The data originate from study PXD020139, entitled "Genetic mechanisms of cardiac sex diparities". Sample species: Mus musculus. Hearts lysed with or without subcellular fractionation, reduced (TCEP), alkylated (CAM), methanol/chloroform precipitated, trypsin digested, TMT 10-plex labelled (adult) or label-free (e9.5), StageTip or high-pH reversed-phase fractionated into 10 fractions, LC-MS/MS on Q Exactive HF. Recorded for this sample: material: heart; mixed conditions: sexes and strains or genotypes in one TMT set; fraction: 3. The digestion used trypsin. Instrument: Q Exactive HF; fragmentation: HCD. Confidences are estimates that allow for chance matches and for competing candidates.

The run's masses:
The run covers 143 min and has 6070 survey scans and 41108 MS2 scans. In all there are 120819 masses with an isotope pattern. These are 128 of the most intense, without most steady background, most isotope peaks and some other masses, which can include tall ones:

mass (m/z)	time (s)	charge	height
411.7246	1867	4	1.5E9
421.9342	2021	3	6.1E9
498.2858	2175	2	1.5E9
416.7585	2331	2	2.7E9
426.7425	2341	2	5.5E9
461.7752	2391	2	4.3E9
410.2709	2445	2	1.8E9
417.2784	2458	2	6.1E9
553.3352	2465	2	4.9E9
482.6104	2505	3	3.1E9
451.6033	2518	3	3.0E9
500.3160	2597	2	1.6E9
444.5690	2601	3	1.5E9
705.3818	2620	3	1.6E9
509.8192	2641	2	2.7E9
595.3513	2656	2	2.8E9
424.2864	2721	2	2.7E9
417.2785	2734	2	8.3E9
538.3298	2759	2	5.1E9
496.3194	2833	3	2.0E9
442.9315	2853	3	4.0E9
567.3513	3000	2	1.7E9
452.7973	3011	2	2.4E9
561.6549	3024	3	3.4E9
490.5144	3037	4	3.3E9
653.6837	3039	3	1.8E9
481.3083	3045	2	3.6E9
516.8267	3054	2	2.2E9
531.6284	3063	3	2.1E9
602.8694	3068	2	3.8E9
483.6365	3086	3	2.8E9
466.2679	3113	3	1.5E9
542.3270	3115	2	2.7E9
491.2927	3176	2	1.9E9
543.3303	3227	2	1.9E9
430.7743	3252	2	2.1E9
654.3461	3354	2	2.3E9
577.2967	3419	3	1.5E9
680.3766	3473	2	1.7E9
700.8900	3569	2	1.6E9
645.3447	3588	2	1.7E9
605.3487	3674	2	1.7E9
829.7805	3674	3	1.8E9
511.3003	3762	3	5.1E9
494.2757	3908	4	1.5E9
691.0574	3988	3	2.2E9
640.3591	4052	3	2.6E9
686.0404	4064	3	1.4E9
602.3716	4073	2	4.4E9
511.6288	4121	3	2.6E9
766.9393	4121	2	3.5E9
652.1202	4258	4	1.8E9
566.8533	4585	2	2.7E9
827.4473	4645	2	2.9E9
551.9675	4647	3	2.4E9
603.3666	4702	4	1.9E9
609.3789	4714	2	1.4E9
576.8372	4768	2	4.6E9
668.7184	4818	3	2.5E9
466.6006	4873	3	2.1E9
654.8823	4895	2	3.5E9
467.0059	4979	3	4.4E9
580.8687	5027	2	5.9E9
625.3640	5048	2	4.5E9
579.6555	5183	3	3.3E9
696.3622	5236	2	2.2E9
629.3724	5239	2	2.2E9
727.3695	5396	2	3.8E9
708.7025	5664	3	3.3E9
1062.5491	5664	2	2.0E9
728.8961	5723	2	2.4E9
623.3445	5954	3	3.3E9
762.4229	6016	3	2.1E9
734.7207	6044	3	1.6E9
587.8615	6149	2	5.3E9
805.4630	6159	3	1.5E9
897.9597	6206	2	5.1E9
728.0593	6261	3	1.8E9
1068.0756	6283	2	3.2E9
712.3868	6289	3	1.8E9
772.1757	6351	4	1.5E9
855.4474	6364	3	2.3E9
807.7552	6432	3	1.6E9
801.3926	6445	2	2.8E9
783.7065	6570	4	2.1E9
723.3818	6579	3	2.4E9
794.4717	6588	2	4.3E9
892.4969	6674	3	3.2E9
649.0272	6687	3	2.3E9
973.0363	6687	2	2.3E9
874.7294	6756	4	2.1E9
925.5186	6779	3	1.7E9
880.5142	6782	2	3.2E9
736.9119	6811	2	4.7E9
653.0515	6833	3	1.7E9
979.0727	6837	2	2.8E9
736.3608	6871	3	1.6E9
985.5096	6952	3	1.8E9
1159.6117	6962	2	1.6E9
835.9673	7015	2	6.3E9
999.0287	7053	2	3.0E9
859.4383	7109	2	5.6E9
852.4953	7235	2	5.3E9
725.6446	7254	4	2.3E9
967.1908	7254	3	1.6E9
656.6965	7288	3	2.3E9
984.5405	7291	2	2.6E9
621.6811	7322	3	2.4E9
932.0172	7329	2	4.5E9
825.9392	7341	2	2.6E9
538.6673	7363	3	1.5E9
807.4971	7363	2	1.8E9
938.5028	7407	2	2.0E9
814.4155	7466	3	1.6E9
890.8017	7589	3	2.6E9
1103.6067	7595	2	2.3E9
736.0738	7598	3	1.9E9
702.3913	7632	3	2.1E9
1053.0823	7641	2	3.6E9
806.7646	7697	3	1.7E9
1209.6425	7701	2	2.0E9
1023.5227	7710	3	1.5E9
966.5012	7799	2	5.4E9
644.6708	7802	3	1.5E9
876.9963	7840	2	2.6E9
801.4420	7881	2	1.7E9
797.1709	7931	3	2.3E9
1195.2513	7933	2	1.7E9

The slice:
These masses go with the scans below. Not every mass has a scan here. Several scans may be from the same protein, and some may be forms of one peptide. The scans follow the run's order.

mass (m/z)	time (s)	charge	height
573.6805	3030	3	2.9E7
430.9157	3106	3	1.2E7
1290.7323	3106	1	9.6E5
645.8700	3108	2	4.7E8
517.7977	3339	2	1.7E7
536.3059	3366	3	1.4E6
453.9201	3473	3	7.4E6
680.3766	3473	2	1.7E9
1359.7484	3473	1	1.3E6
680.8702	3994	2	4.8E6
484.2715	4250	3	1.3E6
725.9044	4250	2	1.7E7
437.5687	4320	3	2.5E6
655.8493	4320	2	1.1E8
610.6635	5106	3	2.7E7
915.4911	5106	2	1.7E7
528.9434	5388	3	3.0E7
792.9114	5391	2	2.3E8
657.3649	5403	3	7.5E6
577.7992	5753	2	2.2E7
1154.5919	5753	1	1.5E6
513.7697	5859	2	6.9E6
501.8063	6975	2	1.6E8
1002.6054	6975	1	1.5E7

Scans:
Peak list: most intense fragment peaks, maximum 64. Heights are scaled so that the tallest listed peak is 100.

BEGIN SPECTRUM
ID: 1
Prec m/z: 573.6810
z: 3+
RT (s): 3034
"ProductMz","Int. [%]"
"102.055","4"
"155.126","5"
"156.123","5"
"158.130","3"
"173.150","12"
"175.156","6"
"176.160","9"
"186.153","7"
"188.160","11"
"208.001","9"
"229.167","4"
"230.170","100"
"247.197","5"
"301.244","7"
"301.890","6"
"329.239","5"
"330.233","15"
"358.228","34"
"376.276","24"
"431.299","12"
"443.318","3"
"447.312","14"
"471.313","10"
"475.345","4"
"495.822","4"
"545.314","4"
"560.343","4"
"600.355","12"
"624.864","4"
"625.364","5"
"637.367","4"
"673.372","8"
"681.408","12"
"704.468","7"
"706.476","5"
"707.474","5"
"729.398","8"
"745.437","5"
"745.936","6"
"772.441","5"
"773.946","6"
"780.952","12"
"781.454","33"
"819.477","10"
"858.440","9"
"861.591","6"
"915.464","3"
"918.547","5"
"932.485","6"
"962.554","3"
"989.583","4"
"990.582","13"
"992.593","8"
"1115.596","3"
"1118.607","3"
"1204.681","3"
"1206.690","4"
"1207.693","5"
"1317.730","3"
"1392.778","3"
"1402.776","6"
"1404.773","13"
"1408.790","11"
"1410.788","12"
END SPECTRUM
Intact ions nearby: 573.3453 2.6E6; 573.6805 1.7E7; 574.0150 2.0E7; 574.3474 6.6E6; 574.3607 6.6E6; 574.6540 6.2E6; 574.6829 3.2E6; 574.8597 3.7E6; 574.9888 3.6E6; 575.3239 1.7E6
Best hit: [TMT6plex]-QLEEEGK[TMT6plex]AK[TMT6plex]
Est. probability: 0.99
Other possibilities: none in contention
Assigned peaks: [(102.06, "imm(E)"), (230.17, "cleaved tag"), (330.23, "a1"), (358.23, "b1"), (376.28, "y1"), (431.30, "y4^2+"), (443.32, "a2"), (447.31, "y2"), (471.31, "b2"), (495.82, "y5^2+"), (560.34, "y6^2+"), (600.36, "b3"), (624.86, "y7^2+"), (625.36, "y7^2+ M+1"), (673.37, "int(EEGK[TMT6plex])"), (681.41, "y8^2+"), (729.40, "b4"), (858.44, "b5"), (861.59, "y4"), (915.46, "b6")]

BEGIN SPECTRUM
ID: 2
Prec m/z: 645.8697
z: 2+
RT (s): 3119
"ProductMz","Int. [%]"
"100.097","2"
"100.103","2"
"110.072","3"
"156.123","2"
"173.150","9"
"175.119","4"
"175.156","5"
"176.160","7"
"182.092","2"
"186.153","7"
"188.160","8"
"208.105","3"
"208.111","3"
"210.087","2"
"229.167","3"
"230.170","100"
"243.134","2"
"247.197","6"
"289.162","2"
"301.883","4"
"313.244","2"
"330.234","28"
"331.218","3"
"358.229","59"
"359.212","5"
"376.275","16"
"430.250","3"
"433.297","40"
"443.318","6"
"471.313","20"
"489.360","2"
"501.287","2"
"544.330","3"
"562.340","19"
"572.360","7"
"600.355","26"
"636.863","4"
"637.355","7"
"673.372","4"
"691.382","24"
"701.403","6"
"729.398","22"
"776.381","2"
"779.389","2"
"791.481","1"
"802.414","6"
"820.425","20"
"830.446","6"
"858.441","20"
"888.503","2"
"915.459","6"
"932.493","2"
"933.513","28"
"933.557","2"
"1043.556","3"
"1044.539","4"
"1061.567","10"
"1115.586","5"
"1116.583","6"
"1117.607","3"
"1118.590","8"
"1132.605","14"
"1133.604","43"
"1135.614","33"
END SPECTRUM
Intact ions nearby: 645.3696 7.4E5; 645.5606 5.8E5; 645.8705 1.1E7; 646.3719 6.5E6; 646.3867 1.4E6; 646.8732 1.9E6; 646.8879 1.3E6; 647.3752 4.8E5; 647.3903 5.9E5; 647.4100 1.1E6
Relative to scan 1, the neutral mass is about 428.30 Da lighter. The peaks in common include that scan's b1, b2, b3, b4, b5, b6 and y1. Shifted by that mass: that scan's y4 to 433.30 (y2 here).
Best hit: [TMT6plex]-QLEEEGK[TMT6plex]
Est. probability: 0.99
Other possibilities: none in contention
Assigned peaks: [(230.17, "cleaved tag"), (243.13, "int(LE)"), (330.23, "a1"), (358.23, "b1"), (376.28, "y1"), (433.30, "y2"), (443.32, "a2"), (471.31, "b2"), (544.33, "y3-18"), (562.34, "y3"), (572.36, "a3"), (600.36, "b3"), (636.86, "precursor-18^2+"), (637.36, "precursor-17^2+"), (673.37, "y4-18"), (691.38, "y4"), (701.40, "a4"), (729.40, "b4"), (802.41, "y5-18"), (820.43, "y5"), (830.45, "a5"), (858.44, "b5"), (915.46, "b6"), (933.51, "y6")]

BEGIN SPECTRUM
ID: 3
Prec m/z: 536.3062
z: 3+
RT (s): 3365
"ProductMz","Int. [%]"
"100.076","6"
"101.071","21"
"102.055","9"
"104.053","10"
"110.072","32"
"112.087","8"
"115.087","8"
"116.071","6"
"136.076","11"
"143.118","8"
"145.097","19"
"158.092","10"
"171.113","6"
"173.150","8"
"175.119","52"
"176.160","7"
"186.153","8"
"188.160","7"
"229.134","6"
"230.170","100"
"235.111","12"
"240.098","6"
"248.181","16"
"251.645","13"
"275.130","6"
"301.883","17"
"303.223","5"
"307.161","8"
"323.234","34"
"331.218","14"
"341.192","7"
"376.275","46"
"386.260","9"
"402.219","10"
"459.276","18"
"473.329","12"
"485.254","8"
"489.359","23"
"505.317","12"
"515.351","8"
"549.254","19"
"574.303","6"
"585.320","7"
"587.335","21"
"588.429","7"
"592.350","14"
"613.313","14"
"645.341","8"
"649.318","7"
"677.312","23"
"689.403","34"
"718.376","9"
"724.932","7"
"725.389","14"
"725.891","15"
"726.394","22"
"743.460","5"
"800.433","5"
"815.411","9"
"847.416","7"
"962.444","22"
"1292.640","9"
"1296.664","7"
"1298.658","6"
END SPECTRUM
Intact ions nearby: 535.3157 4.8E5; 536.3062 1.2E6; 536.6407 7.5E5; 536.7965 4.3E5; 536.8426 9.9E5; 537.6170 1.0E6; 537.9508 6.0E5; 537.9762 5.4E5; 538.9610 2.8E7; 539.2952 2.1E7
Best hit: [TMT6plex]-TQQMEDLK[TMT6plex]R
Est. probability: 0.99
Other possibilities: none in contention
Assigned peaks: [(101.07, "imm(Q)"), (102.06, "imm(E)"), (104.05, "imm(M)"), (112.09, "imm(R-17)"), (158.09, "y1-17"), (175.12, "y1"), (230.17, "cleaved tag"), (303.22, "a1"), (323.23, "y3^2+"), (331.22, "b1"), (459.28, "b2"), (515.35, "y2-17"), (587.34, "b3"), (718.38, "b4"), (743.46, "y4-17"), (847.42, "b5"), (962.44, "b6")]

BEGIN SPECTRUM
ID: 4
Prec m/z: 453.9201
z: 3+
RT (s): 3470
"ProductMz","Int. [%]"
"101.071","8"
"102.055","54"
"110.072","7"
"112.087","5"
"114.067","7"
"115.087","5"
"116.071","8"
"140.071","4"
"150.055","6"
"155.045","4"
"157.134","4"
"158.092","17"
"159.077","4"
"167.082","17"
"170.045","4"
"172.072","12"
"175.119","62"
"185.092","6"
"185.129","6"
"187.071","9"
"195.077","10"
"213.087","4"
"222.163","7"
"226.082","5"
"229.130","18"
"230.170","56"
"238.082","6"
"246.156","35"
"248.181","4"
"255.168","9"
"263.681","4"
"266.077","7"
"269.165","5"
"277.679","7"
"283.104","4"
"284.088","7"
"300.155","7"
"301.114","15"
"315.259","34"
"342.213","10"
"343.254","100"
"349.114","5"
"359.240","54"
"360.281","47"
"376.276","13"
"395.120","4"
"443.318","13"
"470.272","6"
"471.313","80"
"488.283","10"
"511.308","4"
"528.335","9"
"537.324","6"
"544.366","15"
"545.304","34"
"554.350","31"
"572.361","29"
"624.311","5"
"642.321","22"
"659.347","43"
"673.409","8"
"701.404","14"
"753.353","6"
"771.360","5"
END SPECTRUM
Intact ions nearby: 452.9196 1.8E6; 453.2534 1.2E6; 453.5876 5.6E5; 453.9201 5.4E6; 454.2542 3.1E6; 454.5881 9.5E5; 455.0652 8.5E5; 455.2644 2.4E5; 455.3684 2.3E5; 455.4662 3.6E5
Best hit: [TMT6plex]-LQTENGELAR
Est. probability: 0.99
Other possibilities: none in contention
Assigned peaks: [(101.07, "imm(Q)"), (102.06, "imm(E)"), (112.09, "imm(R-17)"), (157.13, "int(LA-28)"), (158.09, "y1-17"), (159.08, "int(GE-28)"), (172.07, "int(NG)"), (175.12, "y1"), (185.13, "int(LA)"), (187.07, "int(GE)"), (229.13, "y2-17"), (230.17, "cleaved tag"), (246.16, "y2"), (283.10, "int(ENG-18)"), (300.16, "int(GEL)"), (301.11, "int(ENG)"), (315.26, "a1"), (342.21, "y3-17"), (343.25, "b1"), (359.24, "y3"), (443.32, "a2"), (470.27, "y4-18"), (471.31, "b2"), (488.28, "y4"), (544.37, "a3"), (545.30, "y5"), (554.35, "b3-18"), (572.36, "b3"), (642.32, "y6-17"), (659.35, "y6"), (673.41, "a4"), (701.40, "b4"), (771.36, "y7-17")]

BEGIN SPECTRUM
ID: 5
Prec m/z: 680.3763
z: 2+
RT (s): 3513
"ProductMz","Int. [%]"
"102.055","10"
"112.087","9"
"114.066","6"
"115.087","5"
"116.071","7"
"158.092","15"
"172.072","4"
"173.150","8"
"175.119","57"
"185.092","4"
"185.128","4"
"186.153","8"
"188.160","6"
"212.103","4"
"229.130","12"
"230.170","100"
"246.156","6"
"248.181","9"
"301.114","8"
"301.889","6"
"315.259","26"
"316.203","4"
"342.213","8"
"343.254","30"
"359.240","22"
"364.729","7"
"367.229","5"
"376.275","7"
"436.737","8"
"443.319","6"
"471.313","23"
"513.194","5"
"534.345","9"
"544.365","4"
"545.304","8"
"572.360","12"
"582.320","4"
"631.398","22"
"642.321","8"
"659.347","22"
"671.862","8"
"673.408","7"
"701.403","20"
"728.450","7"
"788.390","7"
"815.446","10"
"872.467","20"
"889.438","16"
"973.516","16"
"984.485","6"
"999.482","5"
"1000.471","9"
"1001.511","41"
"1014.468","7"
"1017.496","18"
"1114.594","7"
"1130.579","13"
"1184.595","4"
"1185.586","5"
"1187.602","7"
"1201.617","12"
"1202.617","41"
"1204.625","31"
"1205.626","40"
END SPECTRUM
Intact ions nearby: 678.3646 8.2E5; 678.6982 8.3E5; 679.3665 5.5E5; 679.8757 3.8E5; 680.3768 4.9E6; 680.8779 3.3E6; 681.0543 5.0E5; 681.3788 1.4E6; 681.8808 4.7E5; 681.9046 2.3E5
The same neutral mass as scan 4, at another charge. Shared peaks include scan 4's b2, b3, b4, y1, y2, y3, y5 and y6.
Best hit: [TMT6plex]-LQTENGELAR
Est. probability: 0.99
Other possibilities: none in contention
Assigned peaks: [(102.06, "imm(E)"), (112.09, "imm(R-17)"), (158.09, "y1-17"), (172.07, "int(NG)"), (175.12, "y1"), (185.13, "int(LA)"), (229.13, "y2-17"), (230.17, "cleaved tag"), (246.16, "y2"), (301.11, "int(ENG)"), (315.26, "a1"), (342.21, "y3-17"), (343.25, "b1"), (359.24, "y3"), (443.32, "a2"), (471.31, "b2"), (544.37, "a3"), (545.30, "y5"), (572.36, "b3"), (642.32, "y6-17"), (659.35, "y6"), (671.86, "precursor-17^2+"), (673.41, "a4"), (701.40, "b4"), (788.39, "y7"), (815.45, "b5"), (872.47, "b6"), (889.44, "y8"), (973.52, "a7"), (984.49, "b7-17"), (999.48, "y9-18"), (1000.47, "y9-17"), (1001.51, "b7"), (1017.50, "y9"), (1114.59, "b8")]

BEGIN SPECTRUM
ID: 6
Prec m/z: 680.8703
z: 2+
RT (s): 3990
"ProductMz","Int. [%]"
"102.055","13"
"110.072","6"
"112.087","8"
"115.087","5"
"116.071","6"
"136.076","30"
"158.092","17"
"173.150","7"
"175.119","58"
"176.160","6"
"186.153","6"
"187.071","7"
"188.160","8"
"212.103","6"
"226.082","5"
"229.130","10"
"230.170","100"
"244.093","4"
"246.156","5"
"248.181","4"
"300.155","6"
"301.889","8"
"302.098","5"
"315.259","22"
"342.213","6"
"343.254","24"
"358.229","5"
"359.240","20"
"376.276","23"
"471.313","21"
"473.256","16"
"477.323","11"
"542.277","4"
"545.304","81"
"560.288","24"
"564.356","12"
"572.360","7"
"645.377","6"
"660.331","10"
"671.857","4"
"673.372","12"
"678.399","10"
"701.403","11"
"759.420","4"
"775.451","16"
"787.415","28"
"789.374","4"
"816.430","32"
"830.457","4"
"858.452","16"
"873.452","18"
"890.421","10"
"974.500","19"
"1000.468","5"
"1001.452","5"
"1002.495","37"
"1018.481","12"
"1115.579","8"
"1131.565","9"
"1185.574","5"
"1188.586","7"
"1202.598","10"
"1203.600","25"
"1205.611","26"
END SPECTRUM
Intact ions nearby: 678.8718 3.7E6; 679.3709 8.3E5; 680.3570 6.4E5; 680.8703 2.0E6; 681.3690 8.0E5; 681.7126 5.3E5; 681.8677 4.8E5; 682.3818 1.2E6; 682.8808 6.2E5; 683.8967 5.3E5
Against scan 4, this peptide measures about 0.99 Da heavier. The peaks in common include that scan's b1, b2, b3, b4, y1, y2, y3 and y5. Moved by the same mass: that scan's y6 to 660.33.
Best hit: [TMT6plex]-LQTEN[Deamidated]GELAR
Est. probability: 0.99
Other possibilities: none in contention
Assigned peaks: [(102.06, "imm(E)"), (112.09, "imm(R-17)"), (158.09, "y1-17"), (175.12, "y1"), (187.07, "int(GE)"), (229.13, "y2-17"), (230.17, "cleaved tag"), (246.16, "y2"), (300.16, "int(GEL)"), (302.10, "int(EN[Deamidated]G)"), (315.26, "a1"), (342.21, "y3-17"), (343.25, "b1"), (359.24, "y3"), (471.31, "b2"), (545.30, "y5"), (572.36, "b3"), (660.33, "y6"), (671.86, "precursor-18^2+"), (701.40, "b4"), (789.37, "y7"), (816.43, "b5"), (873.45, "b6"), (890.42, "y8"), (974.50, "a7"), (1000.47, "y9-18"), (1001.45, "y9-17"), (1002.50, "b7"), (1018.48, "y9"), (1115.58, "b8")]

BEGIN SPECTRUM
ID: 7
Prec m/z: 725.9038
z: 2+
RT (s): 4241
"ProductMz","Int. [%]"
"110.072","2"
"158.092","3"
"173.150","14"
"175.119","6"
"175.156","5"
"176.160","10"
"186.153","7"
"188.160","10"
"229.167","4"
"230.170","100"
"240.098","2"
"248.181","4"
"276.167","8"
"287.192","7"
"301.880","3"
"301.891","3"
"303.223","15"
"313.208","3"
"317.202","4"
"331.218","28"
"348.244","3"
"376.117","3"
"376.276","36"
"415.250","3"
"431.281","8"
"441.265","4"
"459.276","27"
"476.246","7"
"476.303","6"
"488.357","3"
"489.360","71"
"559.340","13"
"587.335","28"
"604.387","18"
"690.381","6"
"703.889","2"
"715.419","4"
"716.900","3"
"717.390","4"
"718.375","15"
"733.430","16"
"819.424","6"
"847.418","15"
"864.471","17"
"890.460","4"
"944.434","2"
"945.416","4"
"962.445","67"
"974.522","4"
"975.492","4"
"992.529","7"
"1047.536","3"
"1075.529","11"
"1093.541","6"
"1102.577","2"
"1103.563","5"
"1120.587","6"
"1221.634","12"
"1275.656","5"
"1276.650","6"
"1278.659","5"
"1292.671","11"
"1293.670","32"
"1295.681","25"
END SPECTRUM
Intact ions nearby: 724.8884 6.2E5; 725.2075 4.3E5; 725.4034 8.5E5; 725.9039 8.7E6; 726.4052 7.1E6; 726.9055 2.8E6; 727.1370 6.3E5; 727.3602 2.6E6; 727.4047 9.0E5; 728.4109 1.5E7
Relative to scan 3, the neutral mass is about 156.10 Da lighter. The peaks in common include scan 3's b1, b2, b3, b4, b5 and b6.
Best hit: [TMT6plex]-TQQMEDLK[TMT6plex]
Est. probability: 0.99
Other possibilities: none in contention
Assigned peaks: [(230.17, "cleaved tag"), (303.22, "a1"), (331.22, "b1"), (376.12, "int(MED)"), (376.28, "y1"), (431.28, "a2"), (441.27, "b2-18"), (459.28, "b2"), (489.36, "y2"), (559.34, "a3"), (587.34, "b3"), (604.39, "y3"), (690.38, "a4"), (715.42, "y4-18"), (716.90, "precursor-18^2+"), (717.39, "precursor-17^2+"), (718.38, "b4"), (733.43, "y4"), (819.42, "a5"), (847.42, "b5"), (864.47, "y5"), (944.43, "b6-18"), (945.42, "b6-17"), (962.45, "b6"), (974.52, "y6-18"), (992.53, "y6"), (1047.54, "a7"), (1075.53, "b7"), (1102.58, "y7-18"), (1103.56, "y7-17"), (1120.59, "y7")]

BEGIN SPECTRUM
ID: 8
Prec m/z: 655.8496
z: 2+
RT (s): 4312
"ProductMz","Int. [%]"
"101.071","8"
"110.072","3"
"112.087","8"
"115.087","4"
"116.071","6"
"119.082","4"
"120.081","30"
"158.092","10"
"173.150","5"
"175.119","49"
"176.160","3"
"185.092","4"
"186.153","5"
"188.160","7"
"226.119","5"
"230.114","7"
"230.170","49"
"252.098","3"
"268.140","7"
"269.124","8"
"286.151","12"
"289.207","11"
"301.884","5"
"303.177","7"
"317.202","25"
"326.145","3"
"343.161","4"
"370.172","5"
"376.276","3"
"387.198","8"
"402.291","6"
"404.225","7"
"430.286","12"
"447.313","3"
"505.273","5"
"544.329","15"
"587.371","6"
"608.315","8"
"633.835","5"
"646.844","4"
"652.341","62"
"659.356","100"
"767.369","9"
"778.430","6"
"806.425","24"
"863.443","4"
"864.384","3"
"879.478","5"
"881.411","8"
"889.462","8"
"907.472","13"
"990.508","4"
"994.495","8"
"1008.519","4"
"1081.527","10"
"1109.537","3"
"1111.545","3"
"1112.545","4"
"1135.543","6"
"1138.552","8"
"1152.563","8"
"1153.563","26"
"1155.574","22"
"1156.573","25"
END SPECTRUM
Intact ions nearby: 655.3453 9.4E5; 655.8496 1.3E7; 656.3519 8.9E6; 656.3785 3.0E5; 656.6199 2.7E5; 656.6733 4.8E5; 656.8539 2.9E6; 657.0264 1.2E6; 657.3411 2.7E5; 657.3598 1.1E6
Best hit: [TMT6plex]-SLNDFTTQR
Est. probability: 0.99
Other possibilities: none in contention
Assigned peaks: [(101.07, "imm(Q)"), (112.09, "imm(R-17)"), (120.08, "imm(F)"), (158.09, "y1-17"), (175.12, "y1"), (230.11, "int(TQ)"), (230.17, "cleaved tag"), (286.15, "y2-17"), (289.21, "a1"), (303.18, "y2"), (317.20, "b1"), (343.16, "int(LND)"), (387.20, "y3-17"), (402.29, "a2"), (404.23, "y3"), (430.29, "b2"), (505.27, "y4"), (544.33, "b3"), (646.84, "precursor-18^2+"), (652.34, "y5"), (659.36, "b4"), (767.37, "y6"), (778.43, "a5"), (806.43, "b5"), (864.38, "y7-17"), (879.48, "a6"), (881.41, "y7"), (889.46, "b6-18"), (907.47, "b6"), (990.51, "b7-18"), (994.50, "y8"), (1008.52, "b7")]

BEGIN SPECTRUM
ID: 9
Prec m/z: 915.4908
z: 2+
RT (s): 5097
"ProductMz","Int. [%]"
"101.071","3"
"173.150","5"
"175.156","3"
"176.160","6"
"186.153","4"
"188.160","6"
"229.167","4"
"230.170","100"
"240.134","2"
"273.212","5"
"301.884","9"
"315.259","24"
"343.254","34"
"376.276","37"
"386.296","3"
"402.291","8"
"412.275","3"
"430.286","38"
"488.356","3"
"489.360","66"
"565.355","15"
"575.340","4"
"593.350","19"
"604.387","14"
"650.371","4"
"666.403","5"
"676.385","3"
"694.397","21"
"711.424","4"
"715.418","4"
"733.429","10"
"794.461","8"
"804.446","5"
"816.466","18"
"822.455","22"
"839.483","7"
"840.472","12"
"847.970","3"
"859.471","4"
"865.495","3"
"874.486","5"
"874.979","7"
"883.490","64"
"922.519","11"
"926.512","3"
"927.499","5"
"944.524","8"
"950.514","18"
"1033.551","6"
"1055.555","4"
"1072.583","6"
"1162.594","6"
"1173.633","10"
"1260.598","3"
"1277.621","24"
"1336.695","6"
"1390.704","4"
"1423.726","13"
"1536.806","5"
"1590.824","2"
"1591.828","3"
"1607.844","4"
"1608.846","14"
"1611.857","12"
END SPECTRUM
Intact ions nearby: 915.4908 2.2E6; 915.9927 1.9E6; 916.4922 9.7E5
Against scan 7, the neutral mass is about 379.17 Da heavier. Recurring here: that scan's y1, y2, y3 and y4.
Best hit: [TMT6plex]-LSYTQQM[Oxidation]EDLK[TMT6plex]
Est. probability: 0.99
Other possibilities: none in contention
Assigned peaks: [(101.07, "imm(Q)"), (230.17, "cleaved tag"), (315.26, "a1"), (343.25, "b1"), (376.28, "y1"), (402.29, "a2"), (412.28, "b2-18"), (430.29, "b2"), (489.36, "y2"), (565.36, "a3"), (575.34, "b3-18"), (593.35, "b3"), (604.39, "y3"), (666.40, "a4"), (676.39, "b4-18"), (694.40, "b4"), (715.42, "y4-18"), (733.43, "y4"), (794.46, "a5"), (804.45, "b5-18"), (816.47, "y5-64"), (822.46, "b5"), (883.49, "precursor-64^2+"), (922.52, "a6"), (944.52, "y6-64"), (950.51, "b6"), (1033.55, "b7-64"), (1072.58, "y7-64"), (1162.59, "b8-64"), (1173.63, "y8-64"), (1277.62, "b9-64"), (1336.70, "y9-64"), (1390.70, "b10-64"), (1423.73, "y10-64")]

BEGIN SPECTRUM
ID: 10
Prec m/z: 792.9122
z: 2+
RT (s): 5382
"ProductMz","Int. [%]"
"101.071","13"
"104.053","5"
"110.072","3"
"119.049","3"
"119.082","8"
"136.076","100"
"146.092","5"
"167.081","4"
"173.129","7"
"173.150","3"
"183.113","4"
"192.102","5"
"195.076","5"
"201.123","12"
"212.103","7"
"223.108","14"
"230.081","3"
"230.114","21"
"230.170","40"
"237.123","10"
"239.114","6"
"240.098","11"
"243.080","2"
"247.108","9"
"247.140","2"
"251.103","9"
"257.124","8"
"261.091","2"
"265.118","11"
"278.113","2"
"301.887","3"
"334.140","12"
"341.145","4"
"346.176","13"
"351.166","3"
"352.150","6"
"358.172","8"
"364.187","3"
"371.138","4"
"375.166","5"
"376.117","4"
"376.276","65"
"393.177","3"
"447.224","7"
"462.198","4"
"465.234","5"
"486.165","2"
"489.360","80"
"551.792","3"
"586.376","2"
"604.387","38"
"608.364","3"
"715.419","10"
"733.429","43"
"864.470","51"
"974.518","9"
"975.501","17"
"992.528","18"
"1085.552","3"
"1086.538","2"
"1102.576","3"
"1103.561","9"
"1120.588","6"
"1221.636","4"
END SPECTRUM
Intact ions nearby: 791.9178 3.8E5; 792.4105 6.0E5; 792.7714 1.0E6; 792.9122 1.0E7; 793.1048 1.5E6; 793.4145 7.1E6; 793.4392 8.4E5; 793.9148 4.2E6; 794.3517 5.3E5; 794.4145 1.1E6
Against scan 7, this peptide measures about 134.02 Da heavier. The peaks in common include that scan's y1, y2, y3, y4, y5, y6 and y7. Moved by the same mass: that scan's b1 to 465.23 (b4 here).
Best hit: LSYTQQMEDLK[TMT6plex]
Est. probability: 0.99
Other possibilities: none in contention
Assigned peaks: [(101.07, "imm(Q)"), (104.05, "imm(M)"), (136.08, "imm(Y)"), (173.13, "a2"), (183.11, "b2-18"), (201.12, "b2"), (212.10, "int(TQ-18)"), (223.11, "int(SY-28)"), (230.11, "int(TQ)"), (230.17, "cleaved tag"), (237.12, "int(YT-28)"), (243.08, "int(ME-18)"), (247.11, "int(YT-18)"), (251.10, "int(SY)"), (257.12, "int(QQ)"), (261.09, "int(ME)"), (265.12, "int(YT)"), (334.14, "int(SYT-18)"), (346.18, "b3-18"), (352.15, "int(SYT)"), (358.17, "int(TQQ)"), (364.19, "b3"), (375.17, "int(YTQ-18)"), (376.12, "int(MED)"), (376.28, "y1"), (393.18, "int(YTQ)"), (447.22, "b4-18"), (465.23, "b4"), (489.36, "y2"), (551.79, "y7-18^2+"), (586.38, "y3-18"), (604.39, "y3"), (715.42, "y4-18"), (733.43, "y4"), (864.47, "y5"), (974.52, "y6-18"), (975.50, "y6-17"), (992.53, "y6"), (1102.58, "y7-18"), (1103.56, "y7-17"), (1120.59, "y7"), (1221.64, "y8")]

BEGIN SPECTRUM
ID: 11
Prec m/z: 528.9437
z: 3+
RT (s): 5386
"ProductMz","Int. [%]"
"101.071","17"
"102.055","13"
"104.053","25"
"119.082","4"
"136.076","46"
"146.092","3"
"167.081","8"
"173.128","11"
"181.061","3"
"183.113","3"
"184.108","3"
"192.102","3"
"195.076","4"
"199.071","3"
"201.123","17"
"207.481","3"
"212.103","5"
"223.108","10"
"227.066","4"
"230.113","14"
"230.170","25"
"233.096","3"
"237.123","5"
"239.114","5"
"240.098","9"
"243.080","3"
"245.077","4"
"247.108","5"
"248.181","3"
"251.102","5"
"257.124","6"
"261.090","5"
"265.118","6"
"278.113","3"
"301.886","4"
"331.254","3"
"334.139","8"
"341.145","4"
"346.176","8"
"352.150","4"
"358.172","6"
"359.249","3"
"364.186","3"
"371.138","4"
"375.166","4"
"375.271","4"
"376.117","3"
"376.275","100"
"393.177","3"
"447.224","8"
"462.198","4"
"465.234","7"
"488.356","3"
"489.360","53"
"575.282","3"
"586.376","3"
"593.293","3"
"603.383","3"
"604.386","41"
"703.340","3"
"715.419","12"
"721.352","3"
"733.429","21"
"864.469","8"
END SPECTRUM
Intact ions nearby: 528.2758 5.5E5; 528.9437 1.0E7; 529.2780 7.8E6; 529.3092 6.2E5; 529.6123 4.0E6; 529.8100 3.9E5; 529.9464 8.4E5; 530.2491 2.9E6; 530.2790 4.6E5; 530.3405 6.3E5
Same neutral mass as scan 10, in a different charge state and at about the same time. Shared peaks include scan 10's b2, b3, b4, y1, y2, y3, y4 and y5.
Best hit: LSYTQQMEDLK[TMT6plex]
Est. probability: 0.99
Other possibilities: none in contention
Assigned peaks: [(101.07, "imm(Q)"), (102.06, "imm(E)"), (104.05, "imm(M)"), (136.08, "imm(Y)"), (173.13, "a2"), (183.11, "b2-18"), (201.12, "b2"), (212.10, "int(TQ-18)"), (223.11, "int(SY-28)"), (227.07, "int(ED-18)"), (230.11, "int(TQ)"), (230.17, "cleaved tag"), (233.10, "int(ME-28)"), (237.12, "int(YT-28)"), (243.08, "int(ME-18)"), (245.08, "int(ED)"), (247.11, "int(YT-18)"), (251.10, "int(SY)"), (257.12, "int(QQ)"), (261.09, "int(ME)"), (265.12, "int(YT)"), (334.14, "int(SYT-18)"), (346.18, "b3-18"), (352.15, "int(SYT)"), (358.17, "int(TQQ)"), (359.25, "y1-17"), (364.19, "b3"), (375.17, "int(YTQ-18)"), (376.12, "int(MED)"), (376.28, "y1"), (393.18, "int(YTQ)"), (447.22, "b4-18"), (465.23, "b4"), (489.36, "y2"), (575.28, "b5-18"), (586.38, "y3-18"), (593.29, "b5"), (604.39, "y3"), (703.34, "b6-18"), (715.42, "y4-18"), (721.35, "b6"), (733.43, "y4"), (864.47, "y5")]

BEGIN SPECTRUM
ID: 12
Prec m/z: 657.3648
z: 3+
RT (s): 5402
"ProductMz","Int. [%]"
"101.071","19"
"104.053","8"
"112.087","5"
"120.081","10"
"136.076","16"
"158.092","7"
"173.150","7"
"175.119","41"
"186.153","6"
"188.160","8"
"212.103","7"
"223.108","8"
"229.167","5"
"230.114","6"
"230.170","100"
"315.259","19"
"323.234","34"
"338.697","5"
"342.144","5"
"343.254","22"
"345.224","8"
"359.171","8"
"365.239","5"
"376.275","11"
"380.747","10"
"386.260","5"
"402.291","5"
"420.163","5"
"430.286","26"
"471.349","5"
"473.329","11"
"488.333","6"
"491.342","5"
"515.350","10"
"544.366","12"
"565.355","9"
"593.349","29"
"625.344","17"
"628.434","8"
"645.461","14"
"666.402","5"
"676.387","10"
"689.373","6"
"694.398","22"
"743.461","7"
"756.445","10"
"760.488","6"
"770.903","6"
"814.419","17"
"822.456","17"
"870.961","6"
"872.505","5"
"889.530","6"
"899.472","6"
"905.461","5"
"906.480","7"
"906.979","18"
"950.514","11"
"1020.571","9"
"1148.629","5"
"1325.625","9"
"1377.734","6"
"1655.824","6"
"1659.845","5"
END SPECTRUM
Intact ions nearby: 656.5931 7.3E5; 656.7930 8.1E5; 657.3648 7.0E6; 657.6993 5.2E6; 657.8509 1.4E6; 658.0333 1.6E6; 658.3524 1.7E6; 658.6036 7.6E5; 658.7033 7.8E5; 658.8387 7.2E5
Against scan 3, the neutral mass is about 363.18 Da heavier. Shared peaks include scan 3's y1 and y3^2+. Moved by the same mass: scan 3's b1 to 694.40 (b4 here), b2 to 822.46 (b5 here), b3 to 950.51 (b6 here), b6 to 1325.63 (b9 here).
Best hit: [TMT6plex]-LSYTQQMEDLK[TMT6plex]R
Est. probability: 0.99
Other possibilities: none in contention
Assigned peaks: [(101.07, "imm(Q)"), (104.05, "imm(M)"), (112.09, "imm(R-17)"), (136.08, "imm(Y)"), (158.09, "y1-17"), (175.12, "y1"), (212.10, "int(TQ-18)"), (230.11, "int(TQ)"), (230.17, "cleaved tag"), (315.26, "a1"), (323.23, "y3^2+"), (343.25, "b1"), (380.75, "y4^2+"), (402.29, "a2"), (430.29, "b2"), (471.35, "int(LK[TMT6plex])"), (515.35, "y2-17"), (565.36, "a3"), (593.35, "b3"), (628.43, "y3-17"), (645.46, "y3"), (666.40, "a4"), (676.39, "b4-18"), (689.37, "y9^2+"), (694.40, "b4"), (743.46, "y4-17"), (760.49, "y4"), (770.90, "y10^2+"), (814.42, "y11^2+"), (822.46, "b5"), (872.51, "y5-17"), (889.53, "y5"), (950.51, "b6"), (1020.57, "y6"), (1148.63, "y7"), (1325.63, "b9"), (1377.73, "y9")]

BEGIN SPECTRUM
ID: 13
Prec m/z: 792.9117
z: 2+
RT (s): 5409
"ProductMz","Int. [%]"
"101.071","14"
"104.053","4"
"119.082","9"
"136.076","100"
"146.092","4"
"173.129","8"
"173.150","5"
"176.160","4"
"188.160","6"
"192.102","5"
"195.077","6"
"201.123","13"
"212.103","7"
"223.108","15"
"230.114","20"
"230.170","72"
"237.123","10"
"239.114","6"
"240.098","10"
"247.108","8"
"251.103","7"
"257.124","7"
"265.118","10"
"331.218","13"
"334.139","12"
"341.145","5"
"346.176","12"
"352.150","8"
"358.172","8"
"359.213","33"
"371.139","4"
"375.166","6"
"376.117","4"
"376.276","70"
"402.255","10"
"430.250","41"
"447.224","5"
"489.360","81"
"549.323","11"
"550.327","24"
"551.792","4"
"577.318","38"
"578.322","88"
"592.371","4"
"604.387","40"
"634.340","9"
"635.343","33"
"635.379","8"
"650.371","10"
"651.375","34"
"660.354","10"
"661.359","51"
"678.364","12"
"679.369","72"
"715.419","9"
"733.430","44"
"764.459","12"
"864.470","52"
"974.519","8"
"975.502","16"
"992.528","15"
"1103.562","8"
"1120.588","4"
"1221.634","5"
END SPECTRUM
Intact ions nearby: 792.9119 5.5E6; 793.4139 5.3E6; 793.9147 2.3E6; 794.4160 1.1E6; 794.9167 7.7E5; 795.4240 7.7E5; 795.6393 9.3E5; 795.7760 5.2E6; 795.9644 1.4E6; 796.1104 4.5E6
Same neutral mass as scan 11, in a different charge state and at about the same time. Recurring here: scan 11's b2, y1, y2, y3, y4 and y5.
Best hit: LSYTQQMEDLK[TMT6plex]
Est. probability: 0.99
Other possibilities: none in contention
Assigned peaks: [(101.07, "imm(Q)"), (104.05, "imm(M)"), (136.08, "imm(Y)"), (173.13, "a2"), (201.12, "b2"), (230.17, "cleaved tag"), (334.14, "int(SYT-18)"), (346.18, "b3-18"), (352.15, "int(SYT)"), (358.17, "int(TQQ)"), (376.12, "int(MED)"), (376.28, "y1"), (447.22, "b4-18"), (489.36, "y2"), (551.79, "y7-18^2+"), (604.39, "y3"), (715.42, "y4-18"), (733.43, "y4"), (864.47, "y5"), (974.52, "y6-18"), (975.50, "y6-17"), (992.53, "y6"), (1103.56, "y7-17"), (1120.59, "y7"), (1221.63, "y8")]

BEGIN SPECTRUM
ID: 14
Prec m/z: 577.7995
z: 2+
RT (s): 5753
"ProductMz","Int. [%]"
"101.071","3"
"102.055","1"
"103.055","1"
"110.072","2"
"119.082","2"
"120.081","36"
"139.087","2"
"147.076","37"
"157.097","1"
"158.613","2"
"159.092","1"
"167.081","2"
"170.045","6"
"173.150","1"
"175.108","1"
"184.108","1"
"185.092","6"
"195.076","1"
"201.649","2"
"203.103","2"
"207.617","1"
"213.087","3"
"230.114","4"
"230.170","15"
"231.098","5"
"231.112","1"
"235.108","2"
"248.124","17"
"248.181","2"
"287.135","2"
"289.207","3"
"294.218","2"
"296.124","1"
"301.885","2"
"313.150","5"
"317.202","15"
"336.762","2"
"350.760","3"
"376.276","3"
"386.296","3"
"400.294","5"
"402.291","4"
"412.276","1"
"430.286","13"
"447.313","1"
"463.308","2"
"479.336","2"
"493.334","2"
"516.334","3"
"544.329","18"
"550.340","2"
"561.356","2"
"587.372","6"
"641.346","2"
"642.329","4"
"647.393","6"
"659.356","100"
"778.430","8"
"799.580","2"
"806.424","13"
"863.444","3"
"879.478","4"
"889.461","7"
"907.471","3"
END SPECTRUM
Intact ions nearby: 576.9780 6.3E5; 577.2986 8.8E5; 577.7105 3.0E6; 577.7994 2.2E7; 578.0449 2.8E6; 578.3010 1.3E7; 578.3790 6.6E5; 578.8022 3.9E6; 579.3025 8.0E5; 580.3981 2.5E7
Against scan 8, the neutral mass is about 156.10 Da lighter. The peaks in common include that scan's b1, b2, b3, b4, b5 and b6. Moved by the same mass: that scan's y2 to 147.08 (y1 here), y3 to 248.12 (y2 here).
Best hit: [TMT6plex]-SLNDFTTQ
Est. probability: 0.99
Other possibilities: none in contention
Assigned peaks: [(101.07, "imm(Q)"), (120.08, "imm(F)"), (147.08, "y1"), (175.11, "int(TT-28)"), (185.09, "int(TT-18)"), (203.10, "int(TT)"), (230.11, "y2-18"), (230.17, "cleaved tag"), (231.10, "y2-17"), (248.12, "y2"), (289.21, "a1"), (317.20, "b1"), (402.29, "a2"), (412.28, "b2-18"), (430.29, "b2"), (516.33, "a3"), (544.33, "b3"), (641.35, "b4-18"), (642.33, "b4-17"), (659.36, "b4"), (778.43, "a5"), (806.42, "b5"), (879.48, "a6"), (889.46, "b6-18"), (907.47, "b6")]

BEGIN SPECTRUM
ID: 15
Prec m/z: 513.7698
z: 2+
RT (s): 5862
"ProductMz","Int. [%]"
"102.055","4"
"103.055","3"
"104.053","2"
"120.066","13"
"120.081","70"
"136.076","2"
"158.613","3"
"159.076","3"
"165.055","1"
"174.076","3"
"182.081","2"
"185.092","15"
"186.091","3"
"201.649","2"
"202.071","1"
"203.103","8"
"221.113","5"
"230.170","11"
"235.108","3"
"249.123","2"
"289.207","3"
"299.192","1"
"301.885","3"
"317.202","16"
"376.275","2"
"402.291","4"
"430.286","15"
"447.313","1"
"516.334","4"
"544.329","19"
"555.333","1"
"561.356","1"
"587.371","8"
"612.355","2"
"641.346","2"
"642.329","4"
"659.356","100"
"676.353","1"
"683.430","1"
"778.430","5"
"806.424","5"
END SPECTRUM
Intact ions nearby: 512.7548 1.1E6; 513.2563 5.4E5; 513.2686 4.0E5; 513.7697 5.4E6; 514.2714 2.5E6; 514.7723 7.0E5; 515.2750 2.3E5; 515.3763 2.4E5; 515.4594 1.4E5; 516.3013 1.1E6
Against scan 14, the neutral mass is about 128.06 Da lighter. The peaks in common include that scan's b1, b2, b3, b4 and b5. Moved by the same mass: that scan's y2 to 120.07 (y1 here).
Best hit: [TMT6plex]-SLNDFTT
Est. probability: 0.99
Other possibilities: none in contention
Assigned peaks: [(102.06, "y1-18"), (120.07, "y1"), (120.08, "imm(F)"), (203.10, "y2-18"), (221.11, "y2"), (230.17, "cleaved tag"), (249.12, "int(FT)"), (289.21, "a1"), (317.20, "b1"), (402.29, "a2"), (430.29, "b2"), (516.33, "a3"), (544.33, "b3"), (641.35, "b4-18"), (642.33, "b4-17"), (659.36, "b4"), (778.43, "a5"), (806.42, "b5")]

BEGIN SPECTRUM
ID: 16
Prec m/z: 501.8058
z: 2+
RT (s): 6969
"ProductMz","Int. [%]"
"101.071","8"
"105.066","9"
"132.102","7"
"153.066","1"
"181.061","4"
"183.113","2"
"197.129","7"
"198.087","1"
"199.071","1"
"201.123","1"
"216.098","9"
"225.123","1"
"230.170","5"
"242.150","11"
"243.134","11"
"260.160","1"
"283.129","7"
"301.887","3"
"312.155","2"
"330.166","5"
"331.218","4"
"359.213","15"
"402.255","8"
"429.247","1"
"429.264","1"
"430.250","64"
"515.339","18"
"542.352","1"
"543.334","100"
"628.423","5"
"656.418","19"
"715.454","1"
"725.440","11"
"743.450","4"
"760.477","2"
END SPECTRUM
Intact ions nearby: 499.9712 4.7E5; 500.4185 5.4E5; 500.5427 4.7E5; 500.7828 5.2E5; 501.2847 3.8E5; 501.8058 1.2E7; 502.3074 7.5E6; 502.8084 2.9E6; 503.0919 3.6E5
Best hit: [TMT6plex]-EALISQL
Est. probability: 0.99
Other possibilities: none in contention
Assigned peaks: [(101.07, "imm(Q)"), (132.10, "y1"), (183.11, "int(IS-18)"), (198.09, "int(SQ-18)"), (201.12, "int(IS)"), (216.10, "int(SQ)"), (230.17, "cleaved tag"), (242.15, "y2-18"), (243.13, "y2-17"), (260.16, "y2"), (330.17, "y3-17"), (331.22, "a1"), (359.21, "b1"), (402.26, "a2"), (430.25, "b2"), (515.34, "a3"), (543.33, "b3"), (628.42, "a4"), (656.42, "b4"), (715.45, "a5"), (725.44, "b5-18"), (743.45, "b5")]

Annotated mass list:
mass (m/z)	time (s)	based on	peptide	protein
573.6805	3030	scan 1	[TMT6plex]-QLEEEGK[TMT6plex]AK[TMT6plex]	Myh6
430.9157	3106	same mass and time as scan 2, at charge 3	[TMT6plex]-QLEEEGK[TMT6plex]	Myh6
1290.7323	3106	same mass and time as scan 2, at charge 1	[TMT6plex]-QLEEEGK[TMT6plex]	Myh6
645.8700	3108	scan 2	[TMT6plex]-QLEEEGK[TMT6plex]	Myh6
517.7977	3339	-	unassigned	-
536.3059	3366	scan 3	[TMT6plex]-TQQMEDLK[TMT6plex]R	Myh6
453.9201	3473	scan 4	[TMT6plex]-LQTENGELAR	Myh6
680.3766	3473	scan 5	[TMT6plex]-LQTENGELAR	Myh6
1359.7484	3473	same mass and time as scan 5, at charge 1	[TMT6plex]-LQTENGELAR	Myh6
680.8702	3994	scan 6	[TMT6plex]-LQTEN[Deamidated]GELAR	Myh6
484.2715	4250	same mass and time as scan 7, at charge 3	[TMT6plex]-TQQMEDLK[TMT6plex]	Myh6
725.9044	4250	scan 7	[TMT6plex]-TQQMEDLK[TMT6plex]	Myh6
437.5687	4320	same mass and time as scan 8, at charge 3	[TMT6plex]-SLNDFTTQR	Myh6
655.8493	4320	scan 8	[TMT6plex]-SLNDFTTQR	Myh6
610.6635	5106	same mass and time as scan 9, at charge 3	[TMT6plex]-LSYTQQM[Oxidation]EDLK[TMT6plex]	Myh6
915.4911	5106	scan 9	[TMT6plex]-LSYTQQM[Oxidation]EDLK[TMT6plex]	Myh6
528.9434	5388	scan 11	LSYTQQMEDLK[TMT6plex]	Myh6
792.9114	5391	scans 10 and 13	LSYTQQMEDLK[TMT6plex]	Myh6
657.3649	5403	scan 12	[TMT6plex]-LSYTQQMEDLK[TMT6plex]R	Myh6
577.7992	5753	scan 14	[TMT6plex]-SLNDFTTQ	Myh6
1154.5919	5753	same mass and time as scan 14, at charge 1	[TMT6plex]-SLNDFTTQ	Myh6
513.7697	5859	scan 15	[TMT6plex]-SLNDFTT	Myh6
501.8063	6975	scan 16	[TMT6plex]-EALISQL	Myh6 (or a close relative)
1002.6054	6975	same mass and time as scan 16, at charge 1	[TMT6plex]-EALISQL	Myh6 (or a close relative)

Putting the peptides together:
- Scans 1, 2, 3, 4, 5, 6, 7, 8, 9, 10, 11, 12, 13, 14, 15 and 16: 11 peptides of Myosin-6 (Myh6, Q02566). These scans cover residues 1271-1279, 1282-1291, 1297-1303 and 1308-1328 of its 1938 residues. 1 of the peptides could also come from a close relative.